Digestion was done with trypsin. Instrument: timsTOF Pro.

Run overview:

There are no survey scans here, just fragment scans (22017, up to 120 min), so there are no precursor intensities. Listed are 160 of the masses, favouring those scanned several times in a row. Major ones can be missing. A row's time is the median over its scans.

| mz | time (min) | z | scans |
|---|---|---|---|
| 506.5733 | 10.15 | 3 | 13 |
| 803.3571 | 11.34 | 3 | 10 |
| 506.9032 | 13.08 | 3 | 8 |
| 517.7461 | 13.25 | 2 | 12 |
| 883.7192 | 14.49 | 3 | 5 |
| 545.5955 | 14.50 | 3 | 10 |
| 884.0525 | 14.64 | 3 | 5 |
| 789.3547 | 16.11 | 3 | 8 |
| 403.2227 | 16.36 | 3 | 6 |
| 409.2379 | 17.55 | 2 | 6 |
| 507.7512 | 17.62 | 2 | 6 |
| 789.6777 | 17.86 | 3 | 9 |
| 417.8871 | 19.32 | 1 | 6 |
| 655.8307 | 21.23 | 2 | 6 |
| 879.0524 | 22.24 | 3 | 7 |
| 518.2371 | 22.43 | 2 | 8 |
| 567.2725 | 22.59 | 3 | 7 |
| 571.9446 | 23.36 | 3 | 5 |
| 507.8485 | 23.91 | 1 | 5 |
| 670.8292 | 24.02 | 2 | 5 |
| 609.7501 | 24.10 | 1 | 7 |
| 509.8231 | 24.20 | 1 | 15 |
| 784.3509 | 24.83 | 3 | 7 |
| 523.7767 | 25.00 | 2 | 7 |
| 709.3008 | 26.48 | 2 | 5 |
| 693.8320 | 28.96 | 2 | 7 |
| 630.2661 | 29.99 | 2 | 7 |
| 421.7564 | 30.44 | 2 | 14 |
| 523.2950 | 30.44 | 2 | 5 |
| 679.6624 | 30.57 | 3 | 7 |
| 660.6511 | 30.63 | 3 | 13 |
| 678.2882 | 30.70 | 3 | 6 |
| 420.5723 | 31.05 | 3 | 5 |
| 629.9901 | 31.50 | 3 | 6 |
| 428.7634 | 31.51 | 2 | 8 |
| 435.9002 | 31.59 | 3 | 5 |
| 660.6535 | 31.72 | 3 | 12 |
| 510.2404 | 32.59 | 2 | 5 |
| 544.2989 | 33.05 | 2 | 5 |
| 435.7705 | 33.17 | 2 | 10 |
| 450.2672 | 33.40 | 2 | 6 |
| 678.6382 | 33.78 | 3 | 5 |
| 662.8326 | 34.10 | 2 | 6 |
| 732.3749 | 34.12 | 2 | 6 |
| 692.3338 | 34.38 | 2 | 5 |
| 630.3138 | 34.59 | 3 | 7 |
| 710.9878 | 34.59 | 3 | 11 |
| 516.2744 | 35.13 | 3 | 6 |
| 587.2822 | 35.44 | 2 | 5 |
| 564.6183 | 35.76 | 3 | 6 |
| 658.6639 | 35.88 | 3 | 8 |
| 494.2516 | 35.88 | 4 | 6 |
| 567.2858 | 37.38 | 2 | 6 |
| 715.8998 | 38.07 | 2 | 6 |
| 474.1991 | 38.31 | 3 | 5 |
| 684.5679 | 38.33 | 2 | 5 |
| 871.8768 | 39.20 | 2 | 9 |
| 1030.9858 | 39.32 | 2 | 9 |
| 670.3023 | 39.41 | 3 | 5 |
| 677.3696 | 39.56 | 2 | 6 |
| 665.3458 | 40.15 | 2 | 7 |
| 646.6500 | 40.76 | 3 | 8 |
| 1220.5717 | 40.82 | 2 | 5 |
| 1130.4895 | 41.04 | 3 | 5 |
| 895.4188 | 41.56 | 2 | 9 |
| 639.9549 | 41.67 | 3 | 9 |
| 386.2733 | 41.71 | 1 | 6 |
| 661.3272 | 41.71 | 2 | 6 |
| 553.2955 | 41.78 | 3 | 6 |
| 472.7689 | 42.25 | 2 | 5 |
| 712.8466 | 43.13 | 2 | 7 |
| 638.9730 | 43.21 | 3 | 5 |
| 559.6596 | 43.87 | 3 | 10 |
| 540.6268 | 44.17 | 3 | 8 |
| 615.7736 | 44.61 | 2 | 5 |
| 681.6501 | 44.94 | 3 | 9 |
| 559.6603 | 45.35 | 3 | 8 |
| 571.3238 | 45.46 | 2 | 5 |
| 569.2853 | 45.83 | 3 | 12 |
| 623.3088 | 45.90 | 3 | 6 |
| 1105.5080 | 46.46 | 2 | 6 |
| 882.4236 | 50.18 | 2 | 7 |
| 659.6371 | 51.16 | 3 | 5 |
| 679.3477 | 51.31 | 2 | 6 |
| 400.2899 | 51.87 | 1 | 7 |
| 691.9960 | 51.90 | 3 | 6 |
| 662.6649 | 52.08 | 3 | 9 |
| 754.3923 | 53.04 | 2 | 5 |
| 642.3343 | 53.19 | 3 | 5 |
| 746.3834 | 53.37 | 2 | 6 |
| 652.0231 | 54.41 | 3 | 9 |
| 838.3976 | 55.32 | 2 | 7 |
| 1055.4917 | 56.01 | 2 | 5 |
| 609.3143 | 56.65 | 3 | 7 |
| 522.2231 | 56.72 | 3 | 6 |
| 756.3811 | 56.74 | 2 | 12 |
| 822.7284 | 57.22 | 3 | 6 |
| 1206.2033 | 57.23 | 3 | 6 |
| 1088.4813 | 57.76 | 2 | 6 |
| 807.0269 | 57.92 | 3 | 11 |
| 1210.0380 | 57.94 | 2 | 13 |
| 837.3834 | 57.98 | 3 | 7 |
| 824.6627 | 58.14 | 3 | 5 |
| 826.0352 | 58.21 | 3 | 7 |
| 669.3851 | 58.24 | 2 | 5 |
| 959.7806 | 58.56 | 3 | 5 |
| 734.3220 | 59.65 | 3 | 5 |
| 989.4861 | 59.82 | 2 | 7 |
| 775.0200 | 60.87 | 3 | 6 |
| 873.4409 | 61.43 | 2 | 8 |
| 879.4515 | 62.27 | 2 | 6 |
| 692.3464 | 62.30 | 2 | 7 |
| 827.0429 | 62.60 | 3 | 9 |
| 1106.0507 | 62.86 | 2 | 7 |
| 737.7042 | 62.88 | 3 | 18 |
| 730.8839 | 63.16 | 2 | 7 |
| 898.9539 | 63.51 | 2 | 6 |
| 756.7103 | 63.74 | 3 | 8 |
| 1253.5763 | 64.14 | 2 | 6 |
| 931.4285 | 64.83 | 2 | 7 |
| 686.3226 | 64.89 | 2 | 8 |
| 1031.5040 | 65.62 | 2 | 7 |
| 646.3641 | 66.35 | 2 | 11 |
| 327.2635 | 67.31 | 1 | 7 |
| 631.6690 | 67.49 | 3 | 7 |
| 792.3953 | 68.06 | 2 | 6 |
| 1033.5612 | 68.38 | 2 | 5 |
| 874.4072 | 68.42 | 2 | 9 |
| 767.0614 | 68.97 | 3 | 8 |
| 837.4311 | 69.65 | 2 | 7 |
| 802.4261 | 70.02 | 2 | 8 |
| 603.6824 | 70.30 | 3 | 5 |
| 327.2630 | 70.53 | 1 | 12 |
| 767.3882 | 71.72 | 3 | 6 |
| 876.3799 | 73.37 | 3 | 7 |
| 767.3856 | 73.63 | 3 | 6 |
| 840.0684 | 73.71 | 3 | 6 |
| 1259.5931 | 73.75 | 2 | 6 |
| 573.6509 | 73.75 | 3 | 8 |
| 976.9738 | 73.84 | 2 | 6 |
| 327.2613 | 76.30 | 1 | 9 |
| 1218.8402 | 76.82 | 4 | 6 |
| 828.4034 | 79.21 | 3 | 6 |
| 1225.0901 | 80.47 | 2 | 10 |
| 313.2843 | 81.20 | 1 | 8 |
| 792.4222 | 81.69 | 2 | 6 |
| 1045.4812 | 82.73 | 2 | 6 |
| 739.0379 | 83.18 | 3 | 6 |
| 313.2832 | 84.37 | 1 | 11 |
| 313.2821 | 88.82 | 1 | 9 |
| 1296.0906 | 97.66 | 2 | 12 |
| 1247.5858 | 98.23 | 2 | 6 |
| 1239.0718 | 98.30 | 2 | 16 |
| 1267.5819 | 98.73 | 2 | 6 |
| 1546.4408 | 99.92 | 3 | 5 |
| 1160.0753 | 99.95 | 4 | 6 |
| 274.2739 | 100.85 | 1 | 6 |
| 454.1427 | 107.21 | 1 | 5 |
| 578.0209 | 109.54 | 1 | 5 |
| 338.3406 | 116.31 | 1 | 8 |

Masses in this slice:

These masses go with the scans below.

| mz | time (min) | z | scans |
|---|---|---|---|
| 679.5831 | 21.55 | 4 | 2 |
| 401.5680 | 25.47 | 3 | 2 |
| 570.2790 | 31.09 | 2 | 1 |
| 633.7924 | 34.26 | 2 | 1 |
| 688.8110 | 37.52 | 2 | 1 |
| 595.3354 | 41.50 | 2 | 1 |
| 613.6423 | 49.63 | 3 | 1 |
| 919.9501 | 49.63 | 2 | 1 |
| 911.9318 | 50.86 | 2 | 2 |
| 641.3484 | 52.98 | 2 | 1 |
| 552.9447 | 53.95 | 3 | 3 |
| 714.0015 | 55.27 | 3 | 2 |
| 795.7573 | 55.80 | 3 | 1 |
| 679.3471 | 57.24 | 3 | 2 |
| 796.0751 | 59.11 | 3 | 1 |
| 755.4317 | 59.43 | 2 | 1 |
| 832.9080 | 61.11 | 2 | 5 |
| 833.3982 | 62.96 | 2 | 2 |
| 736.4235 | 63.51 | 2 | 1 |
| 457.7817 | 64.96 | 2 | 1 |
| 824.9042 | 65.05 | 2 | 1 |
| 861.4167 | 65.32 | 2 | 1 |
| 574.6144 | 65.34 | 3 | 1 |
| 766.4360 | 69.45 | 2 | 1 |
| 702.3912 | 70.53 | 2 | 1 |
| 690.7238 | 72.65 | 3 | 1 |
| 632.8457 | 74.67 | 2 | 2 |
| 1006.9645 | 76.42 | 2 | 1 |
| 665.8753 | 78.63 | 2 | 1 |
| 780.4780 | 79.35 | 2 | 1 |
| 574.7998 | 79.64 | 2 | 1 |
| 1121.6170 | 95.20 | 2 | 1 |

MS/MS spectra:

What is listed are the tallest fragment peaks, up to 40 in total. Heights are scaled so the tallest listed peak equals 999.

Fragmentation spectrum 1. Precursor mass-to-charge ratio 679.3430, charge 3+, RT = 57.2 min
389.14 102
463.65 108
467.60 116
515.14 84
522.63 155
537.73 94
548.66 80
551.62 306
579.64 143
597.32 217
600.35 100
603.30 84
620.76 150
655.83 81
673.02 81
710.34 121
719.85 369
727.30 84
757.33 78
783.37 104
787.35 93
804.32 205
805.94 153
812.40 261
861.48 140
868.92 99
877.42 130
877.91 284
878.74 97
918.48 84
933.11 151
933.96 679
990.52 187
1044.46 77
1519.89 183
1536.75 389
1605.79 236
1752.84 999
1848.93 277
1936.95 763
Best hit: VALESVEDGFGATQLSREK [90%]
Peak assignments: 597.32 (y11²⁺) | 710.34 (y13-H2O²⁺) | 812.40 (y15²⁺) | 861.48 (y7) | 1536.75 (y14) | 1605.79 (y15-H2O) | 1752.84 (y16) | 1936.95 (y18)

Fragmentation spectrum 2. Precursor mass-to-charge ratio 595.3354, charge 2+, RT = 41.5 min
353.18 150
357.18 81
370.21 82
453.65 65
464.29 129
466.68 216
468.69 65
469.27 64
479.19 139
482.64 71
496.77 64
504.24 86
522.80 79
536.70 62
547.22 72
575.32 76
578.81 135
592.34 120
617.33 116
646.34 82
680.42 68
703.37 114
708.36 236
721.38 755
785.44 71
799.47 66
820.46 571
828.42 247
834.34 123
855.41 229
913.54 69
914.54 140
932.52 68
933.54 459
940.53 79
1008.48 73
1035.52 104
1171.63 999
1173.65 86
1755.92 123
Best hit: unassigned

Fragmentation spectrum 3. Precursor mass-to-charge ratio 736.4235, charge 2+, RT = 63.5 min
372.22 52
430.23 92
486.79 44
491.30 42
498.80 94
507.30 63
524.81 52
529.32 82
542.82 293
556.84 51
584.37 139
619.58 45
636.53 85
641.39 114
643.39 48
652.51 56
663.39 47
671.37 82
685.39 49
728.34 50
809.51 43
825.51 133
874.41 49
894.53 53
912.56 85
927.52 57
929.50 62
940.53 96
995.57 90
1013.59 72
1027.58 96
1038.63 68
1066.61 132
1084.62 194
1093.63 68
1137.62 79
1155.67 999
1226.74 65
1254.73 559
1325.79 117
Best hit: KVSGVLGALSTAAVAQ [99%]
Peak assignments: 372.22 (b4) | 498.80 (b11-NH3²⁺) | 507.30 (b11²⁺) | 542.82 (b12²⁺) | 584.37 (b6) | 641.39 (b7) | 663.39 (b15²⁺) | 825.51 (b9) | 894.53 (b10-H2O) | 912.56 (b10) | 995.57 (b11-H2O) | 1013.59 (b11) | 1066.61 (b12-H2O) | 1084.62 (b12) | 1155.67 (b13) | 1226.74 (a14) | 1254.73 (b14) | 1325.79 (b15)

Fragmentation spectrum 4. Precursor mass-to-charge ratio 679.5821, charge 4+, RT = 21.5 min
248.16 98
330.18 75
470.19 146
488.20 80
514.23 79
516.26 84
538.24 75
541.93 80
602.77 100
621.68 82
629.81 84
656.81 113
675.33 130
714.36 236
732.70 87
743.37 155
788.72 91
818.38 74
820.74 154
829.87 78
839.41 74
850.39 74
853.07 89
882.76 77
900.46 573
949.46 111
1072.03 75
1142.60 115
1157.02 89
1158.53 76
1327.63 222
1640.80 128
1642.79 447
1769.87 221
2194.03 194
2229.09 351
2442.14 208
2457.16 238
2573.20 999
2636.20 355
Best hit: AADTESTAAKEPQSADNKPEVTEPTK [90%]
Peak assignments: 470.19 (b5-H2O) | 488.20 (b5) | 538.24 (b11²⁺) | 675.33 (p-NH3⁴⁺) | 714.36 (y20³⁺) | 743.37 (y21³⁺) | 900.46 (y8) | 949.46 (y17²⁺) | 1142.60 (y10) | 1640.80 (y15) | 2573.20 (y24)

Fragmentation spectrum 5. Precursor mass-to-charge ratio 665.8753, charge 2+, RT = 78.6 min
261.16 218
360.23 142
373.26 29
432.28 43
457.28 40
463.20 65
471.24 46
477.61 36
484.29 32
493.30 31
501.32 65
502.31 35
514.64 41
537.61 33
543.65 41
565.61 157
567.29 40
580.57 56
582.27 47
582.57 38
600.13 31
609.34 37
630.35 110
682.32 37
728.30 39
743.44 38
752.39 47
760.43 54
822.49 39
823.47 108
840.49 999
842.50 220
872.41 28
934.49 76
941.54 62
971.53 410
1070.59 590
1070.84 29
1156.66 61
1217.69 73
Best hit: IFVMPLEQVVR [99%]
Peak assignments: 261.16 (b2) | 360.23 (b3) | 373.26 (y3) | 484.29 (y4-NH3) | 501.32 (y4) | 609.34 (y10²⁺) | 630.35 (y5) | 743.44 (y6) | 822.49 (y7-H2O) | 823.47 (y7-NH3) | 840.49 (y7) | 971.53 (y8) | 1070.59 (y9) | 1156.66 (b10) | 1217.69 (y10)

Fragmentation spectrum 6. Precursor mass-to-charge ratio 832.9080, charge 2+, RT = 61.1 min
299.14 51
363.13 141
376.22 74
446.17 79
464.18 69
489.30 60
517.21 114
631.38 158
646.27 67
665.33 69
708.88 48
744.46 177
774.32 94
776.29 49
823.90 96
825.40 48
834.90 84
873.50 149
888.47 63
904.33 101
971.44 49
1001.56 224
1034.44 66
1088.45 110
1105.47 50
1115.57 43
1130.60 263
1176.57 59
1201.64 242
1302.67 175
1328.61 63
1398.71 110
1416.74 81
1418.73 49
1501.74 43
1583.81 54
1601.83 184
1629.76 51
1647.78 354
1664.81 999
Best hit: M[Oxidation]TNTAEQEIAALASAK [99%]
Peak assignments: 299.14 (b3-CH4SO) | 363.13 (b3) | 376.22 (y4) | 446.17 (b4-H2O) | 464.18 (b4) | 489.30 (y5) | 517.21 (b5-H2O) | 631.38 (y7) | 708.88 (y14²⁺) | 744.46 (y8) | 774.32 (b7-H2O) | 823.90 (p-H2O²⁺) | 873.50 (y9) | 904.33 (b8-NH3) | 1001.56 (y10) | 1034.44 (b9) | 1088.45 (b10-NH3) | 1105.47 (b10) | 1130.60 (y11) | 1201.64 (y12) | 1302.67 (y13) | 1398.71 (y14-H2O) | 1416.74 (y14) | 1664.81 (p)

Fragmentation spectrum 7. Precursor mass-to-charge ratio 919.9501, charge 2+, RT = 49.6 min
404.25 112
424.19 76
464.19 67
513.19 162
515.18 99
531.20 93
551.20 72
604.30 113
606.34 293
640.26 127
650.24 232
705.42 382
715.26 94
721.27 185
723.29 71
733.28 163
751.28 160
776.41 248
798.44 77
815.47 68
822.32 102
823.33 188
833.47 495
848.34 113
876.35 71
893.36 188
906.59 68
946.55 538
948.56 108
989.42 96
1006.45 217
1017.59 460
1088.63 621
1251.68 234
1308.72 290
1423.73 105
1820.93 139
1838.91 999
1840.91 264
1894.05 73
Best hit: TADQDGYAAIQVTTGTVK [99%]
Peak assignments: 404.25 (y4) | 513.19 (b5-H2O) | 531.20 (b5) | 606.34 (y6) | 705.42 (y7) | 723.29 (a7) | 733.28 (b7-H2O) | 751.28 (b7) | 776.41 (y15²⁺) | 815.47 (y8-H2O) | 822.32 (b8) | 833.47 (y8) | 893.36 (b9) | 946.55 (y9) | 989.42 (b10-NH3) | 1006.45 (b10) | 1017.59 (y10) | 1088.63 (y11) | 1251.68 (y12) | 1308.72 (y13) | 1423.73 (y14) | 1838.91 (p)

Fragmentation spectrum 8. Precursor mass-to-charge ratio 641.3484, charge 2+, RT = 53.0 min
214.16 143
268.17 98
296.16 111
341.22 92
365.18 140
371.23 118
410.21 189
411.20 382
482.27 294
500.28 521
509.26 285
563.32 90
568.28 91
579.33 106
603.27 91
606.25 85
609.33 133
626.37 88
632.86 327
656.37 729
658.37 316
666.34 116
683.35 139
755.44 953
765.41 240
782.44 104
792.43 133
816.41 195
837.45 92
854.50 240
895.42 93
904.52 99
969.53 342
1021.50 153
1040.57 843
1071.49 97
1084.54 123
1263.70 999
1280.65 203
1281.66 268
Best hit: QLADVVGVPVER [90%]
Peak assignments: 296.16 (b3-NH3) | 410.21 (b4-H2O) | 482.27 (y4-H2O) | 500.28 (y4) | 609.33 (b6-NH3) | 656.37 (y6) | 666.34 (b7-NH3) | 755.44 (y7) | 765.41 (b8-NH3) | 782.44 (b8) | 854.50 (y8) | 969.53 (y9) | 1040.57 (y10)

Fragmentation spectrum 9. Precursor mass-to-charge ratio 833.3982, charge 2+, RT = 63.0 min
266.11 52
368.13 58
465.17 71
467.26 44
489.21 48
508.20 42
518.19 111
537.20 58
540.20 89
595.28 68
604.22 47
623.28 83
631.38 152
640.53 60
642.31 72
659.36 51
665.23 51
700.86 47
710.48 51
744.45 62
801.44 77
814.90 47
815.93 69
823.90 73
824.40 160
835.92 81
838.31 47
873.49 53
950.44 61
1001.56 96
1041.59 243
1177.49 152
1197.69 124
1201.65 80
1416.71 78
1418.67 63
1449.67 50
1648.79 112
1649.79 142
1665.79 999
Against scan 6, the neutral mass is about 0.98 Da heavier. Recurring here: scan 6's y7, y8, y9, y10 and y12. Moved by the same mass: that scan's b4 to 465.17.
Best hit: M[Oxidation]TN[Deamidated]TAEQEIAALASAK [80%]
Peak assignments: 465.17 (b4) | 518.19 (b5-H2O) | 631.38 (y7) | 665.23 (b6) | 700.86 (y14-NH3²⁺) | 744.45 (y8) | 824.40 (p-H2O²⁺) | 873.49 (y9) | 1001.56 (y10) | 1177.49 (b11) | 1201.65 (y12) | 1665.79 (p)

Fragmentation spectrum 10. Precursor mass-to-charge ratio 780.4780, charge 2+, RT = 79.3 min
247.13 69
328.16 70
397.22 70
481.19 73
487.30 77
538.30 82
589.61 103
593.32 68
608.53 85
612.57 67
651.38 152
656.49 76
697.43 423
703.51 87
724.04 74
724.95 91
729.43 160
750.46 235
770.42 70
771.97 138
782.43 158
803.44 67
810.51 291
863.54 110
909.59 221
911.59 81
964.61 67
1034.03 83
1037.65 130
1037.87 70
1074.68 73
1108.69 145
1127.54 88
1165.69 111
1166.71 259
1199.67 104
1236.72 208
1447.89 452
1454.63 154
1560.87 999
Best hit: LPLAGAQVLPIVVNR [99%]
Peak assignments: 328.16 (int. AGAQ) | 487.30 (y4) | 538.30 (int. PLAGAQ) | 651.38 (b7) | 697.43 (y6) | 750.46 (b8) | 771.97 (p-NH3²⁺) | 810.51 (y7) | 863.54 (b9) | 909.59 (y8) | 1037.65 (y9) | 1108.69 (y10) | 1165.69 (y11) | 1236.72 (y12)

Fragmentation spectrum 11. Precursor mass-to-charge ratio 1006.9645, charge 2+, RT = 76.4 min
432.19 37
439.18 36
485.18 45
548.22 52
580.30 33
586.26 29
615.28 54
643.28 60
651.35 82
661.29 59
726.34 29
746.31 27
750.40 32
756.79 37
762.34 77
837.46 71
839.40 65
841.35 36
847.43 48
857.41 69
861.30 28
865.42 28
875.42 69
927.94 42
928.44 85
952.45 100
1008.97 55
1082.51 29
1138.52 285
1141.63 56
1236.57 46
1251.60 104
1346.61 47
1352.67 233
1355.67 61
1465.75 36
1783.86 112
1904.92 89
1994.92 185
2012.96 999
Best hit: SAAGC[Carbamidomethyl]TITLGEDSVAEYLR [90%]
Peak assignments: 432.19 (int. GC[Carbamidomethyl]TI) | 548.22 (b6) | 580.30 (y4) | 643.28 (b7-H2O) | 651.35 (y5) | 661.29 (b7) | 750.40 (y6) | 762.34 (b8) | 837.46 (y7) | 847.43 (a9) | 857.41 (b9-H2O) | 875.42 (b9) | 927.94 (y17²⁺) | 928.44 (y17²⁺ 13C) | 1138.52 (y10) | 1251.60 (y11) | 1352.67 (y12) | 1465.75 (y13) | 1783.86 (y16) | 2012.96 (p)

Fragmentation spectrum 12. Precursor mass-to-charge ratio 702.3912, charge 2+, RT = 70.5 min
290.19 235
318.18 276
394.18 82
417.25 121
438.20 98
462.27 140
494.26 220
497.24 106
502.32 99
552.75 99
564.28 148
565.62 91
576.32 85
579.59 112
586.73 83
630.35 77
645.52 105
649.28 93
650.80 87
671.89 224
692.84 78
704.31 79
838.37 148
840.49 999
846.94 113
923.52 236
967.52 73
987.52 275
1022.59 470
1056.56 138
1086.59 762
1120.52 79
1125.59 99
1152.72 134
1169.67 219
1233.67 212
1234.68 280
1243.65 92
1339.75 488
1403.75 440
Best hit: [Carbamidomethyl]-IFVM[Oxidation]PLEQVVR [80%]
Peak assignments: 290.19 (a2) | 318.18 (b2) | 394.18 (int. FVM[Oxidation]) | 417.25 (b3) | 462.27 (y8-CH4SO²⁺) | 494.26 (y8²⁺) | 564.28 (b4) | 630.35 (y5) | 840.49 (y7) | 923.52 (y8-CH4SO) | 967.52 (b8-CH4SO) | 987.52 (y8) | 1022.59 (y9-CH4SO) | 1086.59 (y9) | 1169.67 (y10-CH4SO) | 1233.67 (y10) | 1234.68 (y10 13C)

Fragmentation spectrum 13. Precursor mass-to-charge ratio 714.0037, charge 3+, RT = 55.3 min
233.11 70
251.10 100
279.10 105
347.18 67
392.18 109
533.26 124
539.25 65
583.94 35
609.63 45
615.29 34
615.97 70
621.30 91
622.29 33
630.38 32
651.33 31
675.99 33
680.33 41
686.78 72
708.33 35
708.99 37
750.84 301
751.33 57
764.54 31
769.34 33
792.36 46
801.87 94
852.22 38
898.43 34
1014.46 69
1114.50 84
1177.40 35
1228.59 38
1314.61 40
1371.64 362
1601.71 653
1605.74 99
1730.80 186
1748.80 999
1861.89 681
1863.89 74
Best hit: DYLFTEGSITDHEVNANSK [99%]
Peak assignments: 251.10 (a2) | 279.10 (b2) | 392.18 (b3) | 533.26 (y5) | 539.25 (b4) | 621.30 (y17³⁺) | 622.29 (b5-H2O) | 708.33 (p-NH3³⁺) | 750.84 (y14²⁺) | 751.33 (b6-H2O) | 769.34 (b6) | 792.36 (y15-H2O²⁺) | 898.43 (y8) | 1114.50 (y10) | 1314.61 (y12) | 1371.64 (y13) | 1601.71 (y15) | 1730.80 (y16-H2O) | 1748.80 (y16) | 1861.89 (y17)

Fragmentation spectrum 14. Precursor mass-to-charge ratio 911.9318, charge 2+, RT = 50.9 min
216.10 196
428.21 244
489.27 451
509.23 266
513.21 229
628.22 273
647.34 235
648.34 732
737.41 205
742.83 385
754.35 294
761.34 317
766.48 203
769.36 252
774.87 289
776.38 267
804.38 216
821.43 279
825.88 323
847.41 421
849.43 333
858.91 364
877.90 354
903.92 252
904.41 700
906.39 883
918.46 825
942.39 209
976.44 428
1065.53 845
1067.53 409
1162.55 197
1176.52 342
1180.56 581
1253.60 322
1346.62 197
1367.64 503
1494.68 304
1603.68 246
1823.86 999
Best hit: SQIQDADFAAESANLSR [99%]
Peak assignments: 216.10 (b2) | 428.21 (int. IQDA) | 489.27 (y4) | 647.34 (y6) | 776.38 (y7) | 804.38 (y15²⁺) | 847.41 (y8) | 918.46 (y9) | 976.44 (b9) | 1065.53 (y10) | 1162.55 (y11-H2O) | 1176.52 (b11) | 1180.56 (y11) | 1494.68 (y14)

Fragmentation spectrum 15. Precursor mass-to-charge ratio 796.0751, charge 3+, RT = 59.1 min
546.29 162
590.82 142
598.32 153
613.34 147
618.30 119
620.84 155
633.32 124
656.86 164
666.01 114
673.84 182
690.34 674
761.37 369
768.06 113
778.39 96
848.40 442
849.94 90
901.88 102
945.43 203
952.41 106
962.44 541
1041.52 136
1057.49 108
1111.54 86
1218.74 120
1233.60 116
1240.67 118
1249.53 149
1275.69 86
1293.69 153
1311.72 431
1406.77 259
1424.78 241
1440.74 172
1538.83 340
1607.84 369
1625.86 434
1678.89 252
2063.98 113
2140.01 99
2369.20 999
Best hit: VKLEPTN[Deamidated]GISISAINSAGSGENVK [75%]
Peak assignments: 546.29 (y5) | 620.84 (b12²⁺) | 633.32 (y6) | 673.84 (y14²⁺) | 690.34 (y7) | 761.37 (y8) | 848.40 (y9) | 962.44 (y10) | 1233.60 (y13) | 1240.67 (b12) | 1293.69 (b13-H2O) | 1311.72 (b13) | 1406.77 (b14-H2O) | 1424.78 (b14) | 1538.83 (b15) | 1607.84 (b16-H2O) | 1625.86 (b16) | 1678.89 (b17-H2O)

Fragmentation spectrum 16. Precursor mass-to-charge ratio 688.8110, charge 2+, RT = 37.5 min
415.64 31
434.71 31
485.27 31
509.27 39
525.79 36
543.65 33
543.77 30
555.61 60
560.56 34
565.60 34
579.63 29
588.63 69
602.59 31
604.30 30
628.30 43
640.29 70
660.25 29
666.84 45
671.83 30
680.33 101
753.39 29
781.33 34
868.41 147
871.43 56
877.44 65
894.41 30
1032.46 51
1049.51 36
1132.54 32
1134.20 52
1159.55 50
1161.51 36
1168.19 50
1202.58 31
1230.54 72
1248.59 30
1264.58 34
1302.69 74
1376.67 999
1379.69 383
Best hit: unidentified

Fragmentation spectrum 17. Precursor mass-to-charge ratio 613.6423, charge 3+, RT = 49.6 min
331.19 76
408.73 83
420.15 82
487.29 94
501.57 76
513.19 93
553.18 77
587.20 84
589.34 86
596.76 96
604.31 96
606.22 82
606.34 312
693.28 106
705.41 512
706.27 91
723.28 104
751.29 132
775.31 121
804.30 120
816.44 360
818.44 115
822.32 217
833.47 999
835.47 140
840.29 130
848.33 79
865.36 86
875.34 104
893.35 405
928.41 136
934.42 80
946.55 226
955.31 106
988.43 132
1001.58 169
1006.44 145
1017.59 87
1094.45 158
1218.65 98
The same neutral mass as scan 7, in a different charge state and at about the same time. Shared peaks include scan 7's b8, b9, b10, y6, y7, y8, y9 and y10.
Best hit: TADQDGYAAIQVTTGTVK [90%]
Peak assignments: 487.29 (y5-H2O) | 513.19 (b5-H2O) | 606.34 (y6) | 705.41 (y7) | 723.28 (a7) | 751.29 (b7) | 804.30 (b8-H2O) | 816.44 (y8-NH3) | 822.32 (b8) | 833.47 (y8) | 865.36 (a9) | 875.34 (b9-H2O) | 893.35 (b9) | 946.55 (y9) | 988.43 (b10-H2O) | 1006.44 (b10) | 1017.59 (y10)

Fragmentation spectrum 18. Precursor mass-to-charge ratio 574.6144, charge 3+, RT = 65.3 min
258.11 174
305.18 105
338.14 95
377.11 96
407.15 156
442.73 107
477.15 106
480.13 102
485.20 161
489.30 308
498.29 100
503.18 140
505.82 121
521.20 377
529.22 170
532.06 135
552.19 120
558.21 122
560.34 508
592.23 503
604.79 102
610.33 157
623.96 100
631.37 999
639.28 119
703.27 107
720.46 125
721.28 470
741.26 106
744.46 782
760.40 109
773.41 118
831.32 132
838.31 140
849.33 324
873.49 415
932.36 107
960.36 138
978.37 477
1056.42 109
Relative to scan 6, the neutral mass is about 57.02 Da heavier. Recurring here: scan 6's y5, y7, y8 and y9. Moved by the same mass: that scan's b4 to 521.20.
Best hit: [Carbamidomethyl]-M[Oxidation]TNTAEQEIAALASAK [70%]
Peak assignments: 258.11 (int. EQ) | 305.18 (y3) | 489.30 (y5) | 503.18 (b4-H2O) | 521.20 (b4) | 560.34 (y6) | 592.23 (b5) | 631.37 (y7) | 703.27 (b6-H2O) | 721.28 (b6) | 744.46 (y8) | 831.32 (b7-H2O) | 849.33 (b7) | 873.49 (y9) | 960.36 (b8-H2O) | 978.37 (b8)

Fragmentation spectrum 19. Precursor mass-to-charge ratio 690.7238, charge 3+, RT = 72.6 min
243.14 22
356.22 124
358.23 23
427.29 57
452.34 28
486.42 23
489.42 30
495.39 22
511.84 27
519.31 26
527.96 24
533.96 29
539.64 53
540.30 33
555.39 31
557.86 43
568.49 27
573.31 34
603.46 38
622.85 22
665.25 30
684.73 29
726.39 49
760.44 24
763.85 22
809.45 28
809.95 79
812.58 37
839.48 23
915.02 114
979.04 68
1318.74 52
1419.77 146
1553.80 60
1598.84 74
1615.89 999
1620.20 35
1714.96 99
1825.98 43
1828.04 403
Best hit: LELVPVTSANRIPYLQTR [90%]
Peak assignments: 356.22 (b3) | 684.73 (p-H2O³⁺) | 839.48 (b8) | 979.04 (y17²⁺) | 1318.74 (y11) | 1419.77 (y12) | 1598.84 (y14-NH3) | 1615.89 (y14) | 1714.96 (y15) | 1828.04 (y16)

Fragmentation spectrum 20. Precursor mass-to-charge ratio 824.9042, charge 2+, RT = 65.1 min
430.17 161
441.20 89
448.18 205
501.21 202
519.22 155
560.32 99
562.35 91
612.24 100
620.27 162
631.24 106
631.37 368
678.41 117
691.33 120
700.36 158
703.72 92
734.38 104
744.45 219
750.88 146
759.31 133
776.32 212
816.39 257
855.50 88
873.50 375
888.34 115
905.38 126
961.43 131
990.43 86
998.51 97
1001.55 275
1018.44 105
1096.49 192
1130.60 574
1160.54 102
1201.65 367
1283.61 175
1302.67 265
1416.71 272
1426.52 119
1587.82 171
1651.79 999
Relative to scan 6, the neutral mass is about 16.01 Da lighter. The peaks in common include scan 6's y7, y8, y9, y10, y11, y12, y13 and y14. Shifted by that mass: that scan's b4 to 448.18, b9 to 1018.44.
Best hit: MTNTAEQEIAALASAK [99%]
Peak assignments: 430.17 (b4-H2O) | 448.18 (b4) | 501.21 (b5-H2O) | 519.22 (b5) | 631.24 (b6-NH3) | 631.37 (y7) | 700.36 (y14-NH3²⁺) | 744.45 (y8) | 750.88 (y15-NH3²⁺) | 776.32 (b7) | 816.39 (p-NH3²⁺) | 855.50 (y9-H2O) | 873.50 (y9) | 888.34 (b8-NH3) | 905.38 (b8) | 1001.55 (y10) | 1018.44 (b9) | 1130.60 (y11) | 1160.54 (b11) | 1201.65 (y12) | 1302.67 (y13) | 1416.71 (y14)

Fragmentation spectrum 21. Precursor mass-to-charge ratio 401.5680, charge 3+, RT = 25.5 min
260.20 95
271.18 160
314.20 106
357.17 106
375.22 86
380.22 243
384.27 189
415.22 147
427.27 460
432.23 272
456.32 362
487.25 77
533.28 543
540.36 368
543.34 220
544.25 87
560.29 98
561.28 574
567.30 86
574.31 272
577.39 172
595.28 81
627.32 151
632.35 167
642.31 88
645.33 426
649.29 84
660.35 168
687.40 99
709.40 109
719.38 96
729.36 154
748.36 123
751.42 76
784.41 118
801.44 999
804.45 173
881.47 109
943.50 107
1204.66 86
Best hit: FRQEVSPVIK [99%]
Peak assignments: 260.20 (y2) | 357.17 (int. QEV) | 432.23 (b3) | 456.32 (y4) | 543.34 (y5) | 544.25 (b4-NH3) | 561.28 (b4) | 660.35 (b5) | 729.36 (b6-H2O) | 943.50 (b8)

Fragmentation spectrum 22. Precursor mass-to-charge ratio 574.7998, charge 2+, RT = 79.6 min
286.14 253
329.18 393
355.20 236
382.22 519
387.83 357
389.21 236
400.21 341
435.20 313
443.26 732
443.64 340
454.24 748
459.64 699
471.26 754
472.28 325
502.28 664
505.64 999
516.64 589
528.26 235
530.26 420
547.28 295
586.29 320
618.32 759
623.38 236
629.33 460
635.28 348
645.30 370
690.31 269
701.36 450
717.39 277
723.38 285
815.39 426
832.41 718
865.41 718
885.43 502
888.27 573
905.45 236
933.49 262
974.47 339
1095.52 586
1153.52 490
Best hit: SQLAAFVDANL [95%]
Peak assignments: 329.18 (b3) | 389.21 (int. AAFV) | 400.21 (b4) | 443.26 (a5) | 471.26 (b5) | 618.32 (b6) | 717.39 (b7) | 815.39 (b8-NH3) | 832.41 (b8) | 885.43 (b9-H2O) | 933.49 (y9)

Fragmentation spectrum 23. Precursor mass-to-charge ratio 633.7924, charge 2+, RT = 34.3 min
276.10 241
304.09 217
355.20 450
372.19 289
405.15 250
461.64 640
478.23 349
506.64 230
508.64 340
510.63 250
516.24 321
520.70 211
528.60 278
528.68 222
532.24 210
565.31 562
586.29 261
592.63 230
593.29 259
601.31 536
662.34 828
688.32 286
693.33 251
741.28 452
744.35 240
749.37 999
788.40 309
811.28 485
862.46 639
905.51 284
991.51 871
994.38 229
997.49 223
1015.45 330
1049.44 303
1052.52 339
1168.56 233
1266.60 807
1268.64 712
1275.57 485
Best hit: M[Oxidation]QELSPAFEAK [90%]
Peak assignments: 276.10 (b2) | 405.15 (b3) | 516.24 (int. PAFEA) | 565.31 (y5) | 662.34 (y6) | 749.37 (y7) | 862.46 (y8) | 991.51 (y9) | 1049.44 (b9) | 1266.60 (p)

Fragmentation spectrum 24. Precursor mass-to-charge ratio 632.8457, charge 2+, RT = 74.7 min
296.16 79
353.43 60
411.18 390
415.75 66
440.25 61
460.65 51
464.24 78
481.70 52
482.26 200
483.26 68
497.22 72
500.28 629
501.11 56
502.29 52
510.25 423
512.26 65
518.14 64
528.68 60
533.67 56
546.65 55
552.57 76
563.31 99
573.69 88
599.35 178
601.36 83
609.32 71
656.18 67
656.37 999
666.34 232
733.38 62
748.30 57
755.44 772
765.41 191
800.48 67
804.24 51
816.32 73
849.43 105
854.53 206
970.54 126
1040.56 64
Relative to scan 8, the neutral mass is about 17.01 Da lighter. Recurring here: that scan's y4, y6, y7 and y10.
Best hit: [Gln->pyro-Glu]-QLADVVGVPVER [99%]
Peak assignments: 296.16 (b3) | 411.18 (b4) | 482.26 (a5) | 483.26 (y4-NH3) | 500.28 (y4) | 510.25 (b5) | 599.35 (y5) | 609.32 (b6) | 656.37 (y6) | 666.34 (b7) | 755.44 (y7) | 765.41 (b8) | 1040.56 (y10)

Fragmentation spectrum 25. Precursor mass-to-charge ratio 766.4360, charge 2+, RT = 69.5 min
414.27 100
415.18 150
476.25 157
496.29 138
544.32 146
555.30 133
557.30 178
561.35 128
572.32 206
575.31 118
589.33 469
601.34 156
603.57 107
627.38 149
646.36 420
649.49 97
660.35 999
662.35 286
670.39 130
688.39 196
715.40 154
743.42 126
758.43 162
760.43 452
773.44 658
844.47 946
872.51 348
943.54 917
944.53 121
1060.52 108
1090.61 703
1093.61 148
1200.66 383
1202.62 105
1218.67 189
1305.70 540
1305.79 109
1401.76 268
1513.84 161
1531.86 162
Best hit: LISQFVALPSTEVK [99%]
Peak assignments: 476.25 (int. ISQF) | 589.33 (b5) | 660.35 (y6) | 670.39 (b6-H2O) | 773.44 (y7) | 844.47 (y8) | 943.54 (y9) | 1090.61 (y10) | 1200.66 (y11-H2O) | 1218.67 (y11) | 1305.70 (y12) | 1401.76 (y13-NH3)

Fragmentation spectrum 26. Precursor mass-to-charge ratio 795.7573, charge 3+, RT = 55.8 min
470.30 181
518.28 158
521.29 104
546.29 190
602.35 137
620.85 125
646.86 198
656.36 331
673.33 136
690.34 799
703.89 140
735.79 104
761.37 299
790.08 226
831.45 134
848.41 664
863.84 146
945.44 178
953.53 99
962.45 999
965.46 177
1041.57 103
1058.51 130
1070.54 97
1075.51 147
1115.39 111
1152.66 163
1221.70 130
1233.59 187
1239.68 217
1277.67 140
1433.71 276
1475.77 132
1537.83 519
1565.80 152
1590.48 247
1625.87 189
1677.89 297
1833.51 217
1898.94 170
Best hit: VKLEPTNGISISAINSAGSGENVK [90%]
Peak assignments: 470.30 (b4) | 546.29 (y5) | 646.86 (b13-H2O²⁺) | 673.33 (y7-NH3) | 690.34 (y7) | 703.89 (b14-NH3²⁺) | 761.37 (y8) | 790.08 (p-NH3³⁺) | 848.41 (y9) | 945.44 (y10-NH3) | 962.45 (y10) | 1058.51 (y11-NH3) | 1070.54 (b22²⁺) | 1075.51 (y11) | 1152.66 (b11) | 1221.70 (b12-H2O) | 1233.59 (y13) | 1239.68 (b12) | 1433.71 (y15) | 1537.83 (b15) | 1677.89 (b17-H2O) | 1898.94 (y20-NH3)

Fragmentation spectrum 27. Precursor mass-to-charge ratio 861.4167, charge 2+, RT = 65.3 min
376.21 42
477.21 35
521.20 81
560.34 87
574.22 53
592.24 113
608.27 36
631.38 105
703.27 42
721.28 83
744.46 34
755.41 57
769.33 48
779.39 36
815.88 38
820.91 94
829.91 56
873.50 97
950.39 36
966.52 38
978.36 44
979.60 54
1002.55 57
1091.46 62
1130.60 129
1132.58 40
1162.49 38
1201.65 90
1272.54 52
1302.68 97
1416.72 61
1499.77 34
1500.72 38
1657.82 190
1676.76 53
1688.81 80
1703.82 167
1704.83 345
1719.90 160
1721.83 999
Compared with scan 6, this peptide measures about 57.02 Da heavier. The peaks in common include that scan's y4, y7, y8, y9, y11, y12, y13 and y14. Shifted by that mass: that scan's b4 to 521.20, b9 to 1091.46, b10 to 1162.49.
Best hit: [Carbamidomethyl]-M[Oxidation]TNTAEQEIAALASAK [75%]
Peak assignments: 376.21 (y4) | 521.20 (b4) | 560.34 (y6) | 574.22 (b5-H2O) | 592.24 (b5) | 631.38 (y7) | 703.27 (b6-H2O) | 721.28 (b6) | 744.46 (y8) | 873.50 (y9) | 978.36 (b8) | 1091.46 (b9) | 1130.60 (y11) | 1162.49 (b10) | 1201.65 (y12) | 1302.68 (y13) | 1416.72 (y14) | 1499.77 (y15-H2O) | 1500.72 (y15-NH3) | 1721.83 (p)

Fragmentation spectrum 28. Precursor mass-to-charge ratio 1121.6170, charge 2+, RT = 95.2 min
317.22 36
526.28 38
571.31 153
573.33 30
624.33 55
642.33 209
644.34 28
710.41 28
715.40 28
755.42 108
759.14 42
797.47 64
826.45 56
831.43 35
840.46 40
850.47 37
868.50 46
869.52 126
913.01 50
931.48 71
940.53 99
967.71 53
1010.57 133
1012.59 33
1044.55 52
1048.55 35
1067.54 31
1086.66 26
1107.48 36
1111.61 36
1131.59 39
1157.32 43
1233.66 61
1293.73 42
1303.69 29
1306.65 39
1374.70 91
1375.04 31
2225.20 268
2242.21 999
Best hit: LAESGLAIIAATSLTDAAQQAVK [90%]
Peak assignments: 317.22 (y3) | 571.31 (b6) | 573.33 (y5) | 624.33 (b7-H2O) | 642.33 (b7) | 715.40 (y7) | 755.42 (b8) | 868.50 (b9) | 913.01 (y19-NH3²⁺) | 931.48 (y9) | 1010.57 (b11) | 1044.55 (y10) | 1111.61 (b12) | 1131.59 (y11) | 1293.73 (b14-H2O) | 1303.69 (y13) | 1374.70 (y14) | 2242.21 (p)

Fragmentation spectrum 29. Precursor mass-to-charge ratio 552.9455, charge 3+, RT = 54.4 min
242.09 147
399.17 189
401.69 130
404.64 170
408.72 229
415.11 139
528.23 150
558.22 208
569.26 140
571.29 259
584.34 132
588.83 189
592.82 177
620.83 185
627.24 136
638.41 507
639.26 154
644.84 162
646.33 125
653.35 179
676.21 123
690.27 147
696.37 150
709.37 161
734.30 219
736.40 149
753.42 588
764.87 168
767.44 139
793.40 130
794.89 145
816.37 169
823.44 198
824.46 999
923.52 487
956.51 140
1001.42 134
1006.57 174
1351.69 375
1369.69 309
Best hit: ASEEGIM[Oxidation]VADIIAGHK [90%]
Peak assignments: 569.26 (b6-H2O) | 620.83 (y12²⁺) | 638.41 (y6) | 734.30 (b7) | 736.40 (y7-NH3) | 753.42 (y7) | 793.40 (y15²⁺) | 824.46 (y8) | 923.52 (y9) | 1001.42 (b10-H2O) | 1351.69 (y13-H2O)

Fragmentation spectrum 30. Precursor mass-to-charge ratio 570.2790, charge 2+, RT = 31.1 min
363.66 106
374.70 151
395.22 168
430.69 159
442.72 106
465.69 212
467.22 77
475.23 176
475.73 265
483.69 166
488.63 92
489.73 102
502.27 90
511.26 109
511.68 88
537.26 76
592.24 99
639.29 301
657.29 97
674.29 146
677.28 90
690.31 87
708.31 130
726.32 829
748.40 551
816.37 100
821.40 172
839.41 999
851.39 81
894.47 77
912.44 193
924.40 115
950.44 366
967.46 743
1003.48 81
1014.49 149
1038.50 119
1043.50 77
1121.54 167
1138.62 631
Best hit: no confident match

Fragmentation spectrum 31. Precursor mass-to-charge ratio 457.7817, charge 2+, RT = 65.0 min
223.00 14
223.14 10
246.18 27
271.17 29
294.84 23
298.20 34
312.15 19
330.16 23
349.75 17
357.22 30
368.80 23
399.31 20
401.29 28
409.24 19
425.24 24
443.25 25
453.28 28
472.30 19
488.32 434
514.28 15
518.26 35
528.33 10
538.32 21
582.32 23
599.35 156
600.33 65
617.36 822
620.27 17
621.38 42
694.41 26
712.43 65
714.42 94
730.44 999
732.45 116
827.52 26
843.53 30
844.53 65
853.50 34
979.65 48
Best hit: ALLESLLR [99%]
Peak assignments: 271.17 (y2-NH3) | 312.15 (int. LES-H2O) | 330.16 (int. LES) | 401.29 (y3) | 409.24 (b4-H2O) | 443.25 (int. LLES) | 488.32 (y4) | 514.28 (b5) | 599.35 (y5-H2O) | 600.33 (y5-NH3) | 617.36 (y5) | 712.43 (y6-H2O) | 730.44 (y6) | 843.53 (y7)

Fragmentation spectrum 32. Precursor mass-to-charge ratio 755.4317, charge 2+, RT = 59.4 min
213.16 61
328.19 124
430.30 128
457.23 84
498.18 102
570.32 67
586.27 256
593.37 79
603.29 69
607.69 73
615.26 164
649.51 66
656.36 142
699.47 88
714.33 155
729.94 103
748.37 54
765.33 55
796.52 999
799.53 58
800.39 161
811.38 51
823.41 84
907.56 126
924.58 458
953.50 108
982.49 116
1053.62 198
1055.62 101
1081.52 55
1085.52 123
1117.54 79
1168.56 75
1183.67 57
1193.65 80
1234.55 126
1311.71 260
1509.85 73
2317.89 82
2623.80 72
Best hit: VVEEEQPGLVILGK [99%]
Peak assignments: 213.16 (int. LV) | 328.19 (b3) | 430.30 (y4) | 457.23 (b4) | 586.27 (b5) | 656.36 (y12²⁺) | 699.47 (y7) | 714.33 (b6) | 796.52 (y8) | 811.38 (b7) | 907.56 (y9-NH3) | 924.58 (y9) | 1053.62 (y10) | 1193.65 (b11) | 1311.71 (y12) | 1509.85 (p)

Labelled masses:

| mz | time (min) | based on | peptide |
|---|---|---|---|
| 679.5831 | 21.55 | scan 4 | AADTESTAAKEPQSADNKPEVTEPTK |
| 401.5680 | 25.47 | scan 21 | FRQEVSPVIK |
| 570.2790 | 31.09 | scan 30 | unlabelled |
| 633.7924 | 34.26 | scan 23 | M[Oxidation]QELSPAFEAK |
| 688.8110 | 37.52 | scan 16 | unlabelled |
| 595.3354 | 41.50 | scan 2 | unlabelled |
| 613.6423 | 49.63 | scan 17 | TADQDGYAAIQVTTGTVK |
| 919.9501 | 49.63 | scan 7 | TADQDGYAAIQVTTGTVK |
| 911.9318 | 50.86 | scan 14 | SQIQDADFAAESANLSR |
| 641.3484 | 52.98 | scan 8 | QLADVVGVPVER |
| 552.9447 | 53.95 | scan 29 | ASEEGIM[Oxidation]VADIIAGHK |
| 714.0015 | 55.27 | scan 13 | DYLFTEGSITDHEVNANSK |
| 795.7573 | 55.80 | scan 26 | VKLEPTNGISISAINSAGSGENVK |
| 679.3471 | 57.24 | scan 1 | VALESVEDGFGATQLSREK |
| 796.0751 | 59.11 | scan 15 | VKLEPTN[Deamidated]GISISAINSAGSGENVK (uncertain) |
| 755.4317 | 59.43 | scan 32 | VVEEEQPGLVILGK |
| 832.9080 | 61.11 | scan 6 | M[Oxidation]TNTAEQEIAALASAK |
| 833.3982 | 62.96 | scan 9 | M[Oxidation]TN[Deamidated]TAEQEIAALASAK (uncertain) |
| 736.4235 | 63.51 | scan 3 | KVSGVLGALSTAAVAQ |
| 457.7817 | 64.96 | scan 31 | ALLESLLR |
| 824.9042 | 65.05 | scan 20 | MTNTAEQEIAALASAK |
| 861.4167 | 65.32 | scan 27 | [Carbamidomethyl]-M[Oxidation]TNTAEQEIAALASAK (uncertain) |
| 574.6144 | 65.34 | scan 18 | [Carbamidomethyl]-M[Oxidation]TNTAEQEIAALASAK (uncertain) |
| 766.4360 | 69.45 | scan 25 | LISQFVALPSTEVK |
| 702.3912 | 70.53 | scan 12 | [Carbamidomethyl]-IFVM[Oxidation]PLEQVVR (uncertain) |
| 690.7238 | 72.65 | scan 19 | LELVPVTSANRIPYLQTR |
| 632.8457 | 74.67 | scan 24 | [Gln->pyro-Glu]-QLADVVGVPVER |
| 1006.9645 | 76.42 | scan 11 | SAAGC[Carbamidomethyl]TITLGEDSVAEYLR |
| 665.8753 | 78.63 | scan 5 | IFVMPLEQVVR |
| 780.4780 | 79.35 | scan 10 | LPLAGAQVLPIVVNR |
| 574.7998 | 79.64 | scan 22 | SQLAAFVDANL |
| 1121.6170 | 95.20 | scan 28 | LAESGLAIIAATSLTDAAQQAVK |